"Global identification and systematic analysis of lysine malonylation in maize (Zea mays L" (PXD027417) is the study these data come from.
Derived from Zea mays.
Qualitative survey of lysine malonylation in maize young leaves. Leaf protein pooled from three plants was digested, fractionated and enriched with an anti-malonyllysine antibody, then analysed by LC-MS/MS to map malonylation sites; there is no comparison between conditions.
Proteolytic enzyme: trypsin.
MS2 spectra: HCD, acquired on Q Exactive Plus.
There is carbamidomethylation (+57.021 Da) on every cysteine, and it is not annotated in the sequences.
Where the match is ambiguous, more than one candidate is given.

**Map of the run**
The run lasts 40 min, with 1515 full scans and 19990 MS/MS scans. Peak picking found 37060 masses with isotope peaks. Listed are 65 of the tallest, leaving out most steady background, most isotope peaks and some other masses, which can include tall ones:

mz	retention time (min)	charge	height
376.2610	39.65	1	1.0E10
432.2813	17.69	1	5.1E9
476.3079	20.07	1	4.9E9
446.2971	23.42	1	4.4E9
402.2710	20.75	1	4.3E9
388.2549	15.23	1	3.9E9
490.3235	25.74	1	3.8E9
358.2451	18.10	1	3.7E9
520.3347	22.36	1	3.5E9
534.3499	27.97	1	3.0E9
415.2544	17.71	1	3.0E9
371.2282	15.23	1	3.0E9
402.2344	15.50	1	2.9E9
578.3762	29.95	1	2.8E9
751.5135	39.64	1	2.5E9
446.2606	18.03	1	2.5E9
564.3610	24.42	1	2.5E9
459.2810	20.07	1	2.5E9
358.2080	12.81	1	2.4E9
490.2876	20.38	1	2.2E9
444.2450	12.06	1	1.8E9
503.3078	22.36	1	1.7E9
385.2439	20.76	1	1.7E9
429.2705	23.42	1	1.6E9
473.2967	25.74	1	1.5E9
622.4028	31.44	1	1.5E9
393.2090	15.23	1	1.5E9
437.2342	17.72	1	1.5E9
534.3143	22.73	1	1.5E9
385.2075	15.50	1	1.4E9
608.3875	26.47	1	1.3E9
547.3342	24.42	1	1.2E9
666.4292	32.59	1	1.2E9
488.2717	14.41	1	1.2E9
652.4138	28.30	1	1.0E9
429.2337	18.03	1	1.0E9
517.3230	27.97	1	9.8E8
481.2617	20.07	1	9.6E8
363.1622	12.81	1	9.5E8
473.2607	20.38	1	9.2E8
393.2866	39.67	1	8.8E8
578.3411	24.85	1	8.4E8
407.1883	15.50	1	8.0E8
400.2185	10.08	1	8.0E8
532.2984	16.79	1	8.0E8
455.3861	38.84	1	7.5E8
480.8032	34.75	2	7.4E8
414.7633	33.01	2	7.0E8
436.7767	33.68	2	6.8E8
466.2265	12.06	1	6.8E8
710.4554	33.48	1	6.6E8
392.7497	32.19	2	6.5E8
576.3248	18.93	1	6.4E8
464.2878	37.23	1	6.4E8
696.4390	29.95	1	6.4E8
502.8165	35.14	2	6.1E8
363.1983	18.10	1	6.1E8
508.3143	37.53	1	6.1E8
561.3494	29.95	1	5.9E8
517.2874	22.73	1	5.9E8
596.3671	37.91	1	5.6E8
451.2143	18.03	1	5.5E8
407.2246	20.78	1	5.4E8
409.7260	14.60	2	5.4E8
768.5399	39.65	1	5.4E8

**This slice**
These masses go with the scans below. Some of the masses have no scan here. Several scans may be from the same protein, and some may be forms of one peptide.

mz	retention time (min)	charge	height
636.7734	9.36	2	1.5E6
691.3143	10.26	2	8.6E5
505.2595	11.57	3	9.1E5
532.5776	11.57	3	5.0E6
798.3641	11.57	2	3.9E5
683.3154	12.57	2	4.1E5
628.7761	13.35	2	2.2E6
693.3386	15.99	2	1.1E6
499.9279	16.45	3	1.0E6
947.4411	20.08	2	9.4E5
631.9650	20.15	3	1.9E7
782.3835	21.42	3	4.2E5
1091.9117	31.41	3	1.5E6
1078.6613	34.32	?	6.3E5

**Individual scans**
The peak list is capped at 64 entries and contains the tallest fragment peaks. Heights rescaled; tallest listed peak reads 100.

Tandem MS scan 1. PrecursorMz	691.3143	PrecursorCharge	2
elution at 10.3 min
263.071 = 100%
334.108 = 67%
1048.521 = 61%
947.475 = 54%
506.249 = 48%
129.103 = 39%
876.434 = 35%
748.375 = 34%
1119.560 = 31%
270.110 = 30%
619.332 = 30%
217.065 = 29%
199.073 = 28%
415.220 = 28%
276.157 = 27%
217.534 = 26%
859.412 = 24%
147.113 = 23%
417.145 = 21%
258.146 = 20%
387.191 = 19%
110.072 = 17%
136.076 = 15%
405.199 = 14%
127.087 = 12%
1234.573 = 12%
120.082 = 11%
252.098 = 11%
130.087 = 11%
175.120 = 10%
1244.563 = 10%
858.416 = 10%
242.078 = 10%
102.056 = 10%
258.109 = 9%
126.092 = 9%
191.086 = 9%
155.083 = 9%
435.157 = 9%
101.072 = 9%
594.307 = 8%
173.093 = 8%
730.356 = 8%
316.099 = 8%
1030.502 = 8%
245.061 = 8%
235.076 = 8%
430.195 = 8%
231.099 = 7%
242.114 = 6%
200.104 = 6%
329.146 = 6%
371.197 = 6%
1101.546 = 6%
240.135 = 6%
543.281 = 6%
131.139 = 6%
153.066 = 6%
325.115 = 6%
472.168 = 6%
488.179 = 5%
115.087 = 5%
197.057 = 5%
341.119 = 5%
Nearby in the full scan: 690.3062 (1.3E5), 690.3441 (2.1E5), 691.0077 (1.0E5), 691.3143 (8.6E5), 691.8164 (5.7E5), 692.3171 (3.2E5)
Possible sequences:
1) M[+15.9949]DATAQELTEEK | 99%
From: Malate dehydrogenase, cytoplasmic (Q08062)
Annotated peaks: y1 147.11 | y2 276.16 | y3 405.20 | y4 506.25 | y5 619.33 | y6 748.38 | y7 876.43 | y8 947.48 | y9 1048.52 | y10 1119.56 | b2 263.07 | b3 334.11 | b4 435.16 | y1-H2O 129.10 | y1-NH3 130.09 | y2-H2O 258.15 | y3-H2O 387.19 | y7-NH3 859.41 | y9-H2O 1030.50 | y10-H2O 1101.55 | b2-CH4SO 199.07 | b2-H2O 245.06 | b3-CH4SO 270.11 | b3-H2O 316.10 | b4-H2O 417.15 | b5-H2O 488.18 | a2 235.08 | int AT-H2O 155.08 | int AT 173.09 | int AQ 200.10 | int TE 231.10 | int QE 258.11 | int AQE 329.15 | int QEL 371.20 | int TAQE 430.20 | Imm-Q 101.07 | Imm-E 102.06

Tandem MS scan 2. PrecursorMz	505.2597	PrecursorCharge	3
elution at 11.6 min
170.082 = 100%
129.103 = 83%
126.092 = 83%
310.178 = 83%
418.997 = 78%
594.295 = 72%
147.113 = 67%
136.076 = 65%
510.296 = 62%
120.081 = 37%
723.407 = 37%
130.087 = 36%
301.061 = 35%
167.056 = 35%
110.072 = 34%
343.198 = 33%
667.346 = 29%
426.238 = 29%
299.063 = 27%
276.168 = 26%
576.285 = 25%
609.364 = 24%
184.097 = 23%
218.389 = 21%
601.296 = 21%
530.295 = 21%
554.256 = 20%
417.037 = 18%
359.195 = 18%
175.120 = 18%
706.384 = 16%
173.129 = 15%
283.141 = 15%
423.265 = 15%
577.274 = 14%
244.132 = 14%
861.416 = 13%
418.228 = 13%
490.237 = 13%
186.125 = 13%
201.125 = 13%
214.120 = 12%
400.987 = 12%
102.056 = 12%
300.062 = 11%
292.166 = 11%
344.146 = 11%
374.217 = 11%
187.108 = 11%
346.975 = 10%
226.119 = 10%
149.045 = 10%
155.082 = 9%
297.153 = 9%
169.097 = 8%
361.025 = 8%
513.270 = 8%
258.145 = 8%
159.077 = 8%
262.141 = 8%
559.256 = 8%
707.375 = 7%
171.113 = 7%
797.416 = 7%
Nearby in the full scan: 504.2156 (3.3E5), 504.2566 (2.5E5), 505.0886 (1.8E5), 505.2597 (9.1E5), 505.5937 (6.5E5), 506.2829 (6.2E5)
Possible sequences:
1) KDVM[+15.9949]SK[+86.0004]NVSIYK | 99%
From: Malate dehydrogenase, cytoplasmic (Q08062)
Annotated peaks: y1 147.11 | y2 310.18 | y3 423.27 | y4 510.30 | y5 609.36 | y6 723.41 | b2 244.13 | b3 343.20 | b4 490.24 | b5 577.27 | y1-H2O 129.10 | y1-NH3 130.09 | y2-H2O 292.17 | y6-NH3 706.38 | b2-H2O 226.12 | b4-CH4SO 426.24 | b5-CH4SO 513.27 | b5-H2O 559.26 | b10-NH3^2 594.30 | Imm-Y 136.08

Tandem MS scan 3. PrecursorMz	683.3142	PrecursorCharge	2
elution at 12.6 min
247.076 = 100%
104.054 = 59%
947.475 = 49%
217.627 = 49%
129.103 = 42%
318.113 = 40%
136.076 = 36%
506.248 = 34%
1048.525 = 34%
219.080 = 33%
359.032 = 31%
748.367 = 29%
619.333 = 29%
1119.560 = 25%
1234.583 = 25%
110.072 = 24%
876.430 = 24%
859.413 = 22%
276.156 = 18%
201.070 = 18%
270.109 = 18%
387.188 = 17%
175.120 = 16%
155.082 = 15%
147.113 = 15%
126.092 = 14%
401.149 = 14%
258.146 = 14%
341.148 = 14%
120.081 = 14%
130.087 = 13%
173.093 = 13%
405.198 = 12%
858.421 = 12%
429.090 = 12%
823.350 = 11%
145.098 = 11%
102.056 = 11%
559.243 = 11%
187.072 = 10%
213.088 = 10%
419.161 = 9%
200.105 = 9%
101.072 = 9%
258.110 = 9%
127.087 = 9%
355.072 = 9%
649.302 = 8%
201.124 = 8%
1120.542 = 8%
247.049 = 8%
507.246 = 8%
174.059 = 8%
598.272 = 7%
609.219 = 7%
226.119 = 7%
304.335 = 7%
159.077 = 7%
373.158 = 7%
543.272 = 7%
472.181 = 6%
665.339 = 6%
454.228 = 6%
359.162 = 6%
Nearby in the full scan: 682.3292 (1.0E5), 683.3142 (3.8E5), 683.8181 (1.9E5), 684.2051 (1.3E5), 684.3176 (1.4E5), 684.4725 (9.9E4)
Relative to scan 1, this peptide measures about 16.00 Da lighter. The peaks in common include scan 1's y3, y4, y5, y6, y7, y8, y9 and y10. Shifted by that mass: scan 1's b2 to 247.08, b3 to 318.11, b4 to 419.16.
Possible sequences:
1) MDATAQELTEEK | 99%
From: Malate dehydrogenase, cytoplasmic (Q08062)
Annotated peaks: y1 147.11 | y2 276.16 | y3 405.20 | y4 506.25 | y5 619.33 | y6 748.37 | y7 876.43 | y8 947.48 | y9 1048.53 | y10 1119.56 | y11 1234.58 | b2 247.08 | b3 318.11 | b4 419.16 | y1-H2O 129.10 | y1-NH3 130.09 | y2-H2O 258.15 | y3-H2O 387.19 | y7-H2O 858.42 | y7-NH3 859.41 | b4-H2O 401.15 | a2 219.08 | int AT-CO 145.10 | int AT-H2O 155.08 | int DA-CO 159.08 | int AT 173.09 | int DA 187.07 | int AQ 200.11 | int QE 258.11 | int DATA 359.16 | Imm-Q 101.07 | Imm-E 102.06 | Imm-M 104.05 | y4 M+1 507.25

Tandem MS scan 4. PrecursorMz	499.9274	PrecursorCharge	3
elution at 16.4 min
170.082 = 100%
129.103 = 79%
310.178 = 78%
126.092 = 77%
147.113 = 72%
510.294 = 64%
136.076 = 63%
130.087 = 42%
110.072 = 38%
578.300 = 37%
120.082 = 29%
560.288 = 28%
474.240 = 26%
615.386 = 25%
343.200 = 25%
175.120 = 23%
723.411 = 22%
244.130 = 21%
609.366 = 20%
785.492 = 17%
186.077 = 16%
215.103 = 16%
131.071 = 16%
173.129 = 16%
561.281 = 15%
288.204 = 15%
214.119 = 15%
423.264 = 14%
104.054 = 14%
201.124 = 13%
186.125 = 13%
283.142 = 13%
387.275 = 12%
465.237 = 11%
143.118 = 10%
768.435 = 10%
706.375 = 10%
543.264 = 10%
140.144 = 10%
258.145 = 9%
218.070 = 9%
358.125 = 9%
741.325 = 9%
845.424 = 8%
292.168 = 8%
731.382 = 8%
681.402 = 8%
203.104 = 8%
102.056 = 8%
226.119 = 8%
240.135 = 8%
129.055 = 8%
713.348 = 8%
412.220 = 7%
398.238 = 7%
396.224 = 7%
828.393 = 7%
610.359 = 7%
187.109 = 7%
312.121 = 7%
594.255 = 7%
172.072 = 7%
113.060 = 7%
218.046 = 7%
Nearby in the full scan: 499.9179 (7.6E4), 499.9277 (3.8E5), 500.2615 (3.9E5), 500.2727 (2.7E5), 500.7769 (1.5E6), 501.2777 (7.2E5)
Against scan 2, the neutral mass is about 16.00 Da lighter. The peaks in common include that scan's b2, b3, y1, y2, y3, y4, y5 and y6. Moved by the same mass: that scan's b4 to 474.24, b5 to 561.28.
Possible sequences:
1) KDVMSK[+86.0004]NVSIYK | 99%
From: Malate dehydrogenase, cytoplasmic (Q08062)
Annotated peaks: y1 147.11 | y2 310.18 | y3 423.26 | y4 510.29 | y5 609.37 | y6 723.41 | y9^2 578.30 | b2 244.13 | b3 343.20 | b4 474.24 | b5 561.28 | y1-H2O 129.10 | y1-NH3 130.09 | y2-H2O 292.17 | y6-NH3 706.38 | b2-H2O 226.12 | b5-H2O 543.26 | int SI-CO 173.13 | int NV-CO 186.13 | int VS 187.11 | int SI 201.12 | int NV 214.12 | int DV 215.10 | Imm-M 104.05 | Imm-Y 136.08 | y5 M+1 610.36

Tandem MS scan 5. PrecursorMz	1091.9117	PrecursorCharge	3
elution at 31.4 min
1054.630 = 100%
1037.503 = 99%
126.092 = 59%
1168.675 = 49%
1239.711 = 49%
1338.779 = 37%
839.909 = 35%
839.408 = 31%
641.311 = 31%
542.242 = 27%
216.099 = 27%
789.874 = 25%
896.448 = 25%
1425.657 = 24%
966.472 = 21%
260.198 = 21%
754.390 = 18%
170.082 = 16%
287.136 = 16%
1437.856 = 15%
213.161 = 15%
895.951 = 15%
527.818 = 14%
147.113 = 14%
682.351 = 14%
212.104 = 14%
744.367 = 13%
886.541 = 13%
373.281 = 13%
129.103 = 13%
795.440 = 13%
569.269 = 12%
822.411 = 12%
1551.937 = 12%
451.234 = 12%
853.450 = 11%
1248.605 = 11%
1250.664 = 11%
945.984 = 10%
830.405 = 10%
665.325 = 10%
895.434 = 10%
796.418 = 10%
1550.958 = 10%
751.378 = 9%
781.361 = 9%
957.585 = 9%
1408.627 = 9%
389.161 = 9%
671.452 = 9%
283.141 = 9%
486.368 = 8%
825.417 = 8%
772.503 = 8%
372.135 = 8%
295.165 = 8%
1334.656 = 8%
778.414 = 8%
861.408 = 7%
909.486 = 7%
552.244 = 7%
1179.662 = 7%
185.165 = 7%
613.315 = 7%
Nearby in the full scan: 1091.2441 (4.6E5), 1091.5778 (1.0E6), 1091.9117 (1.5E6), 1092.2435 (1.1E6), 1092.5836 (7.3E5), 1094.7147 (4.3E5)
Possible sequences:
1) SQASALEAHAAPNCK[+86.0004]VLVVANPANTNALILK selected as M+2 | 90%
From: Malate dehydrogenase, cytoplasmic (Q08062)
Annotated peaks: y1 147.11 | y2 260.20 | y3 373.28 | y4 486.37 | y6 671.45 | y7 772.50 | y8 886.54 | y9 957.59 | y10 1054.63 | y10^2 527.82 | y11 1168.68 | y12 1239.71 | y13 1338.78 | y14 1437.86 | y15 1550.96 | b2 216.10 | b3 287.14 | b9 895.43 | b10 966.47 | b11 1037.50 | b13 1248.61 | b14 1408.63 | b16^2 861.41 | y1-H2O 129.10 | int VL-CO 185.17 | int PN 212.10 | int VL 213.16 | int APN 283.14 | int PNC 372.14 | int LEAH 451.23 | int PANTNA 569.27 | b9 M+1 896.45 | y15 M+1 1551.94

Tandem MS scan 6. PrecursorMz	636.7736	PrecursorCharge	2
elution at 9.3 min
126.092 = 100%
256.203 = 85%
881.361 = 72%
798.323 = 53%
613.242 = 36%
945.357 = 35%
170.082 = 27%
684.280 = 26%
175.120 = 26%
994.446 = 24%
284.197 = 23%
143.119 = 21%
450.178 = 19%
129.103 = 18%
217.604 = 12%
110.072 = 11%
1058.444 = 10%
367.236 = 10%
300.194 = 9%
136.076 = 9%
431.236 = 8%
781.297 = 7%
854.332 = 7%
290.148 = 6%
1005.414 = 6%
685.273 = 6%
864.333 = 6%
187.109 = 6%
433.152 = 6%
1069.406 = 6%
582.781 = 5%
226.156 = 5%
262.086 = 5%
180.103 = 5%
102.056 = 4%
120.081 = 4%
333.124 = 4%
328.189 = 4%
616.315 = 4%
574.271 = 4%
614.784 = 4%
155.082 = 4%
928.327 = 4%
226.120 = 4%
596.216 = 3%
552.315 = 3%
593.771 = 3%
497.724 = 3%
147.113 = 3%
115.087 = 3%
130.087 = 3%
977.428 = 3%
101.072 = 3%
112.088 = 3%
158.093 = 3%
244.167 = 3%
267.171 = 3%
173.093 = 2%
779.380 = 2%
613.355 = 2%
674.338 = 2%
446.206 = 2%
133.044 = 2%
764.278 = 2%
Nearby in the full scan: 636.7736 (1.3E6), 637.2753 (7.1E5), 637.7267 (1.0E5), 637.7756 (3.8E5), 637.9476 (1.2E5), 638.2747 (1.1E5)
Possible sequences:
1) K[+86.0004]LM[+15.9949]NAYCDR | 99%
From: Ubiquitin-like protein SMT3 (B6T938)
Annotated peaks: y1 175.12 | y2 290.15 | y3 450.18 | y4 613.24 | y5 684.28 | y6 798.32 | y7 945.36 | y8 1058.44 | b2 328.19 | y1-NH3 158.09 | y3-NH3 433.15 | y4-NH3 596.22 | y6-NH3 781.30 | y7-CH4SO 881.36 | y7-NH3 928.33 | y8-CH4SO 994.45 | a1 187.11 | a2 300.19 | int M[+15.9949]NA 333.12 | int LM[+15.9949]NA 446.21 | Imm-R-NH3 112.09 | Imm-C(cam) 133.04 | Imm-Y 136.08 | y5 M+1 685.27

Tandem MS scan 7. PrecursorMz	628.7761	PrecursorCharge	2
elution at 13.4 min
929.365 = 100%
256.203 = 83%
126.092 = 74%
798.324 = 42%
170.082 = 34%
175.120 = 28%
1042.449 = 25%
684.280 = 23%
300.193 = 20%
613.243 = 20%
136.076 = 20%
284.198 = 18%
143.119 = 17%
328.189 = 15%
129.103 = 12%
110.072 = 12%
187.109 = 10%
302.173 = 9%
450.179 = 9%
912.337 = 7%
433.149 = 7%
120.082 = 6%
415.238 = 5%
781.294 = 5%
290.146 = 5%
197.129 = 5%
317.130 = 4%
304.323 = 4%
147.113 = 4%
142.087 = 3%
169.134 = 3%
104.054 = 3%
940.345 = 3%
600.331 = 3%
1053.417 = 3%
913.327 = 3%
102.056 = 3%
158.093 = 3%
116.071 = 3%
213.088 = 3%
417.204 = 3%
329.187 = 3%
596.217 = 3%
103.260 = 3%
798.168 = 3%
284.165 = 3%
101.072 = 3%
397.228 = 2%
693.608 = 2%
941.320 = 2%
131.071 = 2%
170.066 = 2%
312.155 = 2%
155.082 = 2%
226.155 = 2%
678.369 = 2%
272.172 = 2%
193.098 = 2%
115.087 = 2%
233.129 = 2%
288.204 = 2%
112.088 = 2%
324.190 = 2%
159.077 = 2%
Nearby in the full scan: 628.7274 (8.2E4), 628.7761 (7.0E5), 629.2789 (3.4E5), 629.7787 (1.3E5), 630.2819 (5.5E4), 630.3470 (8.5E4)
Compared with scan 6, the neutral mass is about 15.99 Da lighter. The peaks in common include scan 6's b2, y1, y2, y3, y4, y5 and y6. Moved by the same mass: that scan's y7 to 929.37, y8 to 1042.45.
Possible sequences:
1) K[+86.0004]LMNAYCDR | 99%
From: Ubiquitin-like protein SMT3 (B6T938)
Annotated peaks: y1 175.12 | y2 290.15 | y3 450.18 | y4 613.24 | y5 684.28 | y6 798.32 | y7 929.37 | y8 1042.45 | b2 328.19 | y1-NH3 158.09 | y3-NH3 433.15 | y4-NH3 596.22 | y6-NH3 781.29 | y7-NH3 912.34 | a1 187.11 | a2 300.19 | int MNA 317.13 | Imm-M 104.05 | Imm-R-NH3 112.09 | Imm-Y 136.08 | b2 M+1 329.19 | y7-NH3 M+1 913.33

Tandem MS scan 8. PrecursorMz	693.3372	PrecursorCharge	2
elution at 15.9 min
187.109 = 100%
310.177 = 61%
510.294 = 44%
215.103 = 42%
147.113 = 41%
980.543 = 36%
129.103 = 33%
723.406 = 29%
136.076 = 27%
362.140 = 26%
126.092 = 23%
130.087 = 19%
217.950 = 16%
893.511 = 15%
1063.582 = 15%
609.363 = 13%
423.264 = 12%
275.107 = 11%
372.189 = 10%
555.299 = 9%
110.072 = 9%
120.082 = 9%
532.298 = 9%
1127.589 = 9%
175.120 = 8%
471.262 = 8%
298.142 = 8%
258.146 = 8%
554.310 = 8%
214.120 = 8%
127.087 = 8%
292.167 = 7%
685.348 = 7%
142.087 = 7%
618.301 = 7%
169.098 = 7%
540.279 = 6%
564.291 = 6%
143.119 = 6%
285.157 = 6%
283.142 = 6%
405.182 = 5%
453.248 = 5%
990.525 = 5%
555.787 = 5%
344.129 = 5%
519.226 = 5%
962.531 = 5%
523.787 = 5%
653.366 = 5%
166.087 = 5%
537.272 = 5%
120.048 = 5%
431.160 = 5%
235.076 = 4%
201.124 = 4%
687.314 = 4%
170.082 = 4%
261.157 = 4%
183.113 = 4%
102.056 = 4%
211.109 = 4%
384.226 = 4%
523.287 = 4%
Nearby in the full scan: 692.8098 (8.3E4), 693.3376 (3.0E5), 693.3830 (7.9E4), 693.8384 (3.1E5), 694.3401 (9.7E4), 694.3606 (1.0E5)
Against scan 2, this peptide measures about 128.10 Da lighter. The peaks in common include scan 2's y1, y2, y3, y4, y5 and y6. Shifted by that mass: scan 2's b3 to 215.10 (b2 here), b4 to 362.14 (b3 here).
Possible sequences:
1) DVM[+15.9949]SK[+86.0004]NVSIYK | 99%
From: Malate dehydrogenase, cytoplasmic (Q08062)
Annotated peaks: y1 147.11 | y2 310.18 | y3 423.26 | y4 510.29 | y5 609.36 | y6 723.41 | b2 215.10 | b3 362.14 | y1-H2O 129.10 | y1-NH3 130.09 | y2-H2O 292.17 | b3-CH4SO 298.14 | b3-H2O 344.13 | b4-H2O 431.16 | a2 187.11 | int SI-H2O 183.11 | int SI 201.12 | int NV 214.12 | int M[+15.9949]S 235.08 | Imm-Y 136.08

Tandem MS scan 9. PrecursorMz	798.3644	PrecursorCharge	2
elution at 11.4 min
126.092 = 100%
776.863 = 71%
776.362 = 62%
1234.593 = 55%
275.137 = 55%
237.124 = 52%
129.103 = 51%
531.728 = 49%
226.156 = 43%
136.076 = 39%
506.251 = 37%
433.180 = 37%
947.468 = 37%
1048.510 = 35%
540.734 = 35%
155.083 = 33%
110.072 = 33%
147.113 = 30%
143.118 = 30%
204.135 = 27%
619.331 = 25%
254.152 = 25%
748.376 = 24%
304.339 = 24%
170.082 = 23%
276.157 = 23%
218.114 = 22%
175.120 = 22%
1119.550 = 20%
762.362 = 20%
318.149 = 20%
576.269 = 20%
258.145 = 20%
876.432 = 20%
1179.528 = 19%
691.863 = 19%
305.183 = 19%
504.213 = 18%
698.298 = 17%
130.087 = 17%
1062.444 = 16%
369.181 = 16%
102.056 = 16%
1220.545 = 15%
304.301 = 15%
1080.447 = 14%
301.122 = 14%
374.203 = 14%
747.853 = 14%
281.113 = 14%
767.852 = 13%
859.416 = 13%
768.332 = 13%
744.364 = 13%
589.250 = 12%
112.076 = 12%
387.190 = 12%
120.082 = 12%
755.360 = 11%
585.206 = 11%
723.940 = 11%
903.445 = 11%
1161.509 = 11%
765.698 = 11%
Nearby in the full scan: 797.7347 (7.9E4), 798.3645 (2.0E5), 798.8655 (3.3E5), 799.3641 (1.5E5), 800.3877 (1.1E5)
Compared with scan 1, the neutral mass is about 214.10 Da heavier. The peaks in common include that scan's y2, y4, y5, y6, y7, y8, y9 and y10.
Possible sequences:
1) K[+86.0004]M[+15.9949]DATAQELTEEK | 99%
From: Malate dehydrogenase, cytoplasmic (Q08062)
Annotated peaks: y1 147.11 | y2 276.16 | y4 506.25 | y5 619.33 | y6 748.38 | y7 876.43 | y8 947.47 | y9 1048.51 | y10 1119.55 | y11 1234.59 | y1-H2O 129.10 | y1-NH3 130.09 | y2-H2O 258.15 | y3-H2O 387.19 | y7-NH3 859.42 | Imm-E 102.06

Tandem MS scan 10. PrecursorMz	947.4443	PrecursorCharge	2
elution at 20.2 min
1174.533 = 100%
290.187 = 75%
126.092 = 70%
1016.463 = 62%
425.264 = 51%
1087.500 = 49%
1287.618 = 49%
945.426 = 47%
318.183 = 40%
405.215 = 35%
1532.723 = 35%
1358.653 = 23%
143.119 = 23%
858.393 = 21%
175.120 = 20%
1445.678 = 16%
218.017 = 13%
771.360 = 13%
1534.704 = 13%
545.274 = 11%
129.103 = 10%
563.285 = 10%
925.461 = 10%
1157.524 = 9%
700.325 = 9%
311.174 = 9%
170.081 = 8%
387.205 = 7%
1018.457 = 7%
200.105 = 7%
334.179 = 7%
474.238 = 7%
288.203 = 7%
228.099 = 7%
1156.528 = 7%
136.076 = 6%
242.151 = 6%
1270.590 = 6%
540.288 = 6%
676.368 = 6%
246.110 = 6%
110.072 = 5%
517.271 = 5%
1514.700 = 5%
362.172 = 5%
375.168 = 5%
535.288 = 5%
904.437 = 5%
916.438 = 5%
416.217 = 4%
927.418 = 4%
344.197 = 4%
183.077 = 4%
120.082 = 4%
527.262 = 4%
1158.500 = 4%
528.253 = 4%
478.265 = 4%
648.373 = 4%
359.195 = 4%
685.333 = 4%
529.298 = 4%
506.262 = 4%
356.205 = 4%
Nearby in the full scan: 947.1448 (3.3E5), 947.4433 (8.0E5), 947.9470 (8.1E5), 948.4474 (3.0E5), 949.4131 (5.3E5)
Possible sequences:
1) K[+86.0004]FSSALSAASSACDHIR | 99%
From: Malate dehydrogenase, cytoplasmic (Q08062)
Annotated peaks: y1 175.12 | y2 288.20 | y3 425.26 | y4 540.29 | y5 700.33 | y6 771.36 | y7 858.39 | y8 945.43 | y9 1016.46 | y10 1087.50 | y11 1174.53 | y12 1287.62 | y13 1358.65 | y14 1445.68 | y15 1532.72 | b2 362.17 | y8-H2O 927.42 | y11-H2O 1156.53 | y12-NH3 1270.59 | y15-H2O 1514.70 | a2 334.18 | int SSA-H2O 228.10 | int SSA 246.11 | int SSAL 359.20 | Imm-H 110.07 | Imm-F 120.08 | y11-H2O M+1 1157.52

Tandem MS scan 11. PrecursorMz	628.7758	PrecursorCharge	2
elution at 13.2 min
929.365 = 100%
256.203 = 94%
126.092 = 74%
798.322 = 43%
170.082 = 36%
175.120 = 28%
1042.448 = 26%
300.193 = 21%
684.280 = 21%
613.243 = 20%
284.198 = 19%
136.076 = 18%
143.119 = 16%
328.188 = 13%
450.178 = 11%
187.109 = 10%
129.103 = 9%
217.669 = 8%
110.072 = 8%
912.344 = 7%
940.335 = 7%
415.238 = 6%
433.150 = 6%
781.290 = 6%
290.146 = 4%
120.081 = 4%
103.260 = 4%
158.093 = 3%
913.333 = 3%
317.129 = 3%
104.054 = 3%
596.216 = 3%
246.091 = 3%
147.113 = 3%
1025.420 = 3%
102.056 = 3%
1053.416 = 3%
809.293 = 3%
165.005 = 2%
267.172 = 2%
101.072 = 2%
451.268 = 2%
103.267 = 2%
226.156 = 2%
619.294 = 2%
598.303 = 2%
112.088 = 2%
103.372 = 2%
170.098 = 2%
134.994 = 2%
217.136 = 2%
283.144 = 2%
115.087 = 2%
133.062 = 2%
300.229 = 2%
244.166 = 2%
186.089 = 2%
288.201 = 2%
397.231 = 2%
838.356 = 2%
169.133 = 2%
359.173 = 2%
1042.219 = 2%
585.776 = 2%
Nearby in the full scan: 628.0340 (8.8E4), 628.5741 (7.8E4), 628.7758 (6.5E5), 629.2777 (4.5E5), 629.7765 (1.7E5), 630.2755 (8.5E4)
Same precursor as scan 7 and at about the same time. The peaks in common include scan 7's y1, y2, y3, y4, y5, y6, y7 and y8.
Possible sequences:
1) K[+86.0004]LMNAYCDR | 99%
From: Ubiquitin-like protein SMT3 (B6T938)
Annotated peaks: y1 175.12 | y2 290.15 | y3 450.18 | y4 613.24 | y5 684.28 | y6 798.32 | y7 929.37 | y8 1042.45 | b2 328.19 | y1-NH3 158.09 | y3-NH3 433.15 | y4-NH3 596.22 | y6-NH3 781.29 | y7-NH3 912.34 | y8-NH3 1025.42 | a1 187.11 | a2 300.19 | int NA 186.09 | int MN 246.09 | int MNA 317.13 | int LMN 359.17 | Imm-M 104.05 | Imm-R-NH3 112.09 | Imm-Y 136.08 | y7-NH3 M+1 913.33

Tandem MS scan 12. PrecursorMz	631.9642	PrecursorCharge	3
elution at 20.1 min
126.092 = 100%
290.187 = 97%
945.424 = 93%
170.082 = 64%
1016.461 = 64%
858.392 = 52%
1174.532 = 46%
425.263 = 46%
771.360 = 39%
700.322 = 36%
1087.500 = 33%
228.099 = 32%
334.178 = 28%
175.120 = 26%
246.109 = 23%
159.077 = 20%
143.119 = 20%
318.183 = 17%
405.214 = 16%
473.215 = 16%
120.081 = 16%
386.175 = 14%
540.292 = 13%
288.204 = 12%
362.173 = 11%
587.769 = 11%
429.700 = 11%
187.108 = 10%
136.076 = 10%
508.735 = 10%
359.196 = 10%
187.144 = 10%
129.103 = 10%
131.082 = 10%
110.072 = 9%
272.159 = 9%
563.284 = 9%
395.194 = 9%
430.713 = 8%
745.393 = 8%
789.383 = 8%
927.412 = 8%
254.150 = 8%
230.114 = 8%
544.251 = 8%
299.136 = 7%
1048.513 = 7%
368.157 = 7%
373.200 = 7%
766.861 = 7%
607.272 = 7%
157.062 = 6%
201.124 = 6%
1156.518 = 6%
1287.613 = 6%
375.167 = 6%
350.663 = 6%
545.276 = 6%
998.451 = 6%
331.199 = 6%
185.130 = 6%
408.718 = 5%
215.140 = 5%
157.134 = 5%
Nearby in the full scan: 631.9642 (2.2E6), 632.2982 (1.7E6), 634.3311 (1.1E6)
The same neutral mass as scan 10, at another charge and at about the same time. Shared peaks include that scan's y5, y6, y7, y8, y9, y10, y11 and y12.
Possible sequences:
1) K[+86.0004]FSSALSAASSACDHIR | 99%
From: Malate dehydrogenase, cytoplasmic (Q08062)
Annotated peaks: y1 175.12 | y2 288.20 | y3 425.26 | y4 540.29 | y5 700.32 | y5^2 350.66 | y6 771.36 | y7 858.39 | y7^2 429.70 | y8 945.42 | y8^2 473.22 | y9 1016.46 | y9^2 508.74 | y10 1087.50 | y10^2 544.25 | y11 1174.53 | y11^2 587.77 | y12 1287.61 | y15^2 766.86 | b2 362.17 | b5 607.27 | y8-H2O 927.41 | y9-H2O 998.45 | y11-H2O 1156.52 | b7-H2O 789.38 | b7-H2O^2 395.19 | b8-H2O^2 430.71 | a1 187.11 | a2 334.18 | int SA-CO 131.08 | int AL-CO 157.13 | int SA 159.08 | int AL 185.13 | int LS 201.12 | int SSA-H2O 228.10 | int SAA 230.11 | int SSA 246.11 | int SAL-H2O 254.15 | int SAL 272.16 | int SSAL 359.20 | Imm-H 110.07 | Imm-F 120.08

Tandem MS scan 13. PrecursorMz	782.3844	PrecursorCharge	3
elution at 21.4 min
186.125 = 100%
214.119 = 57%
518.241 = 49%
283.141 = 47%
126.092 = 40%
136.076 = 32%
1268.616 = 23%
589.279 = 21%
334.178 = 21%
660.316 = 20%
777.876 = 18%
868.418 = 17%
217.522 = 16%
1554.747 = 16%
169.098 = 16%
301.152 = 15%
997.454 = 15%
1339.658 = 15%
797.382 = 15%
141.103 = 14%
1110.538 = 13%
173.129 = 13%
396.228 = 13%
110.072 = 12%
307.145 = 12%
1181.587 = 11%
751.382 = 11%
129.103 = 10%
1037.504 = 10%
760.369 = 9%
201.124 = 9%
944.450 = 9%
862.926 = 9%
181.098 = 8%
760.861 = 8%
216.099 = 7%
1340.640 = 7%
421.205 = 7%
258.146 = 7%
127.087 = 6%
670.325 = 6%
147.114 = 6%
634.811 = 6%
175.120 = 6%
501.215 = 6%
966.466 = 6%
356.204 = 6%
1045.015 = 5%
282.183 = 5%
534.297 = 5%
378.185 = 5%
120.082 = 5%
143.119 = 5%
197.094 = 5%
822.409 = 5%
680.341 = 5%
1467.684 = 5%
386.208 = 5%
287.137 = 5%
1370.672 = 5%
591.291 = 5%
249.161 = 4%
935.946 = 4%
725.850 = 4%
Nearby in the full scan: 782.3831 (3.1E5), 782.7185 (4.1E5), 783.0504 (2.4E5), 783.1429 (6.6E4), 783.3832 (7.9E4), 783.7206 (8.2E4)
Possible sequences:
1) NVSIYK[+86.0004]SQASALEAHAAPNCK | 99%
From: Malate dehydrogenase, cytoplasmic (Q08062)
Annotated peaks: y1 147.11 | y2 307.15 | y4 518.24 | y5 589.28 | y6 660.32 | y7 797.38 | y8 868.42 | y9 997.45 | y10 1110.54 | y11 1181.59 | y11^2 591.29 | y12 1268.62 | y12^2 634.81 | y13 1339.66 | y13^2 670.33 | y14 1467.68 | y15 1554.75 | y15^2 777.88 | y17^2 966.47 | b2 214.12 | b3 301.15 | y1-H2O 129.10 | y4-NH3 501.22 | y14-NH3^2 725.85 | b2-NH3 197.09 | b3-H2O 283.14 | b4-H2O 396.23 | a2 186.13 | int AP-CO 141.10 | int AP 169.10 | int SI-CO 173.13 | int SI 201.12 | int SQ 216.10 | int SQA 287.14 | Imm-H 110.07 | Imm-Y 136.08 | y13 M+1 1340.64

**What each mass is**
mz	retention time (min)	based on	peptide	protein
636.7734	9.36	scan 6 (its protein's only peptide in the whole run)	K[+86.0004]LM[+15.9949]NAYCDR	Ubiquitin-like protein SMT3 (B6T938) (rests on one peptide)
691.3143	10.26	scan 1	M[+15.9949]DATAQELTEEK	Malate dehydrogenase, cytoplasmic (Q08062)
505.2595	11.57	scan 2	KDVM[+15.9949]SK[+86.0004]NVSIYK	Malate dehydrogenase, cytoplasmic (Q08062)
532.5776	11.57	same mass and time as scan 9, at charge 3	K[+86.0004]M[+15.9949]DATAQELTEEK	Malate dehydrogenase, cytoplasmic (Q08062)
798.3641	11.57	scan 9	K[+86.0004]M[+15.9949]DATAQELTEEK	Malate dehydrogenase, cytoplasmic (Q08062)
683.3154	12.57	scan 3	MDATAQELTEEK	Malate dehydrogenase, cytoplasmic (Q08062)
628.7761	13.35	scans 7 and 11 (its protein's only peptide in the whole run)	K[+86.0004]LMNAYCDR	Ubiquitin-like protein SMT3 (B6T938) (rests on one peptide)
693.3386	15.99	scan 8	DVM[+15.9949]SK[+86.0004]NVSIYK	Malate dehydrogenase, cytoplasmic (Q08062)
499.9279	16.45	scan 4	KDVMSK[+86.0004]NVSIYK	Malate dehydrogenase, cytoplasmic (Q08062)
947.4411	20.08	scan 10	K[+86.0004]FSSALSAASSACDHIR	Malate dehydrogenase, cytoplasmic (Q08062)
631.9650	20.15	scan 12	K[+86.0004]FSSALSAASSACDHIR	Malate dehydrogenase, cytoplasmic (Q08062)
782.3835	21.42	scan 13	NVSIYK[+86.0004]SQASALEAHAAPNCK	Malate dehydrogenase, cytoplasmic (Q08062)
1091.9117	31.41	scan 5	SQASALEAHAAPNCK[+86.0004]VLVVANPANTNALILK selected as M+2	Malate dehydrogenase, cytoplasmic (Q08062)
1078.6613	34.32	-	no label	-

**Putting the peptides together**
- Scans 1, 2, 3, 4, 5, 8, 9, 10, 12 and 13: 7 peptides of Malate dehydrogenase, cytoplasmic (Q08062). These scans cover residues 100-142, 240-256 and 312-324 of its 332 residues.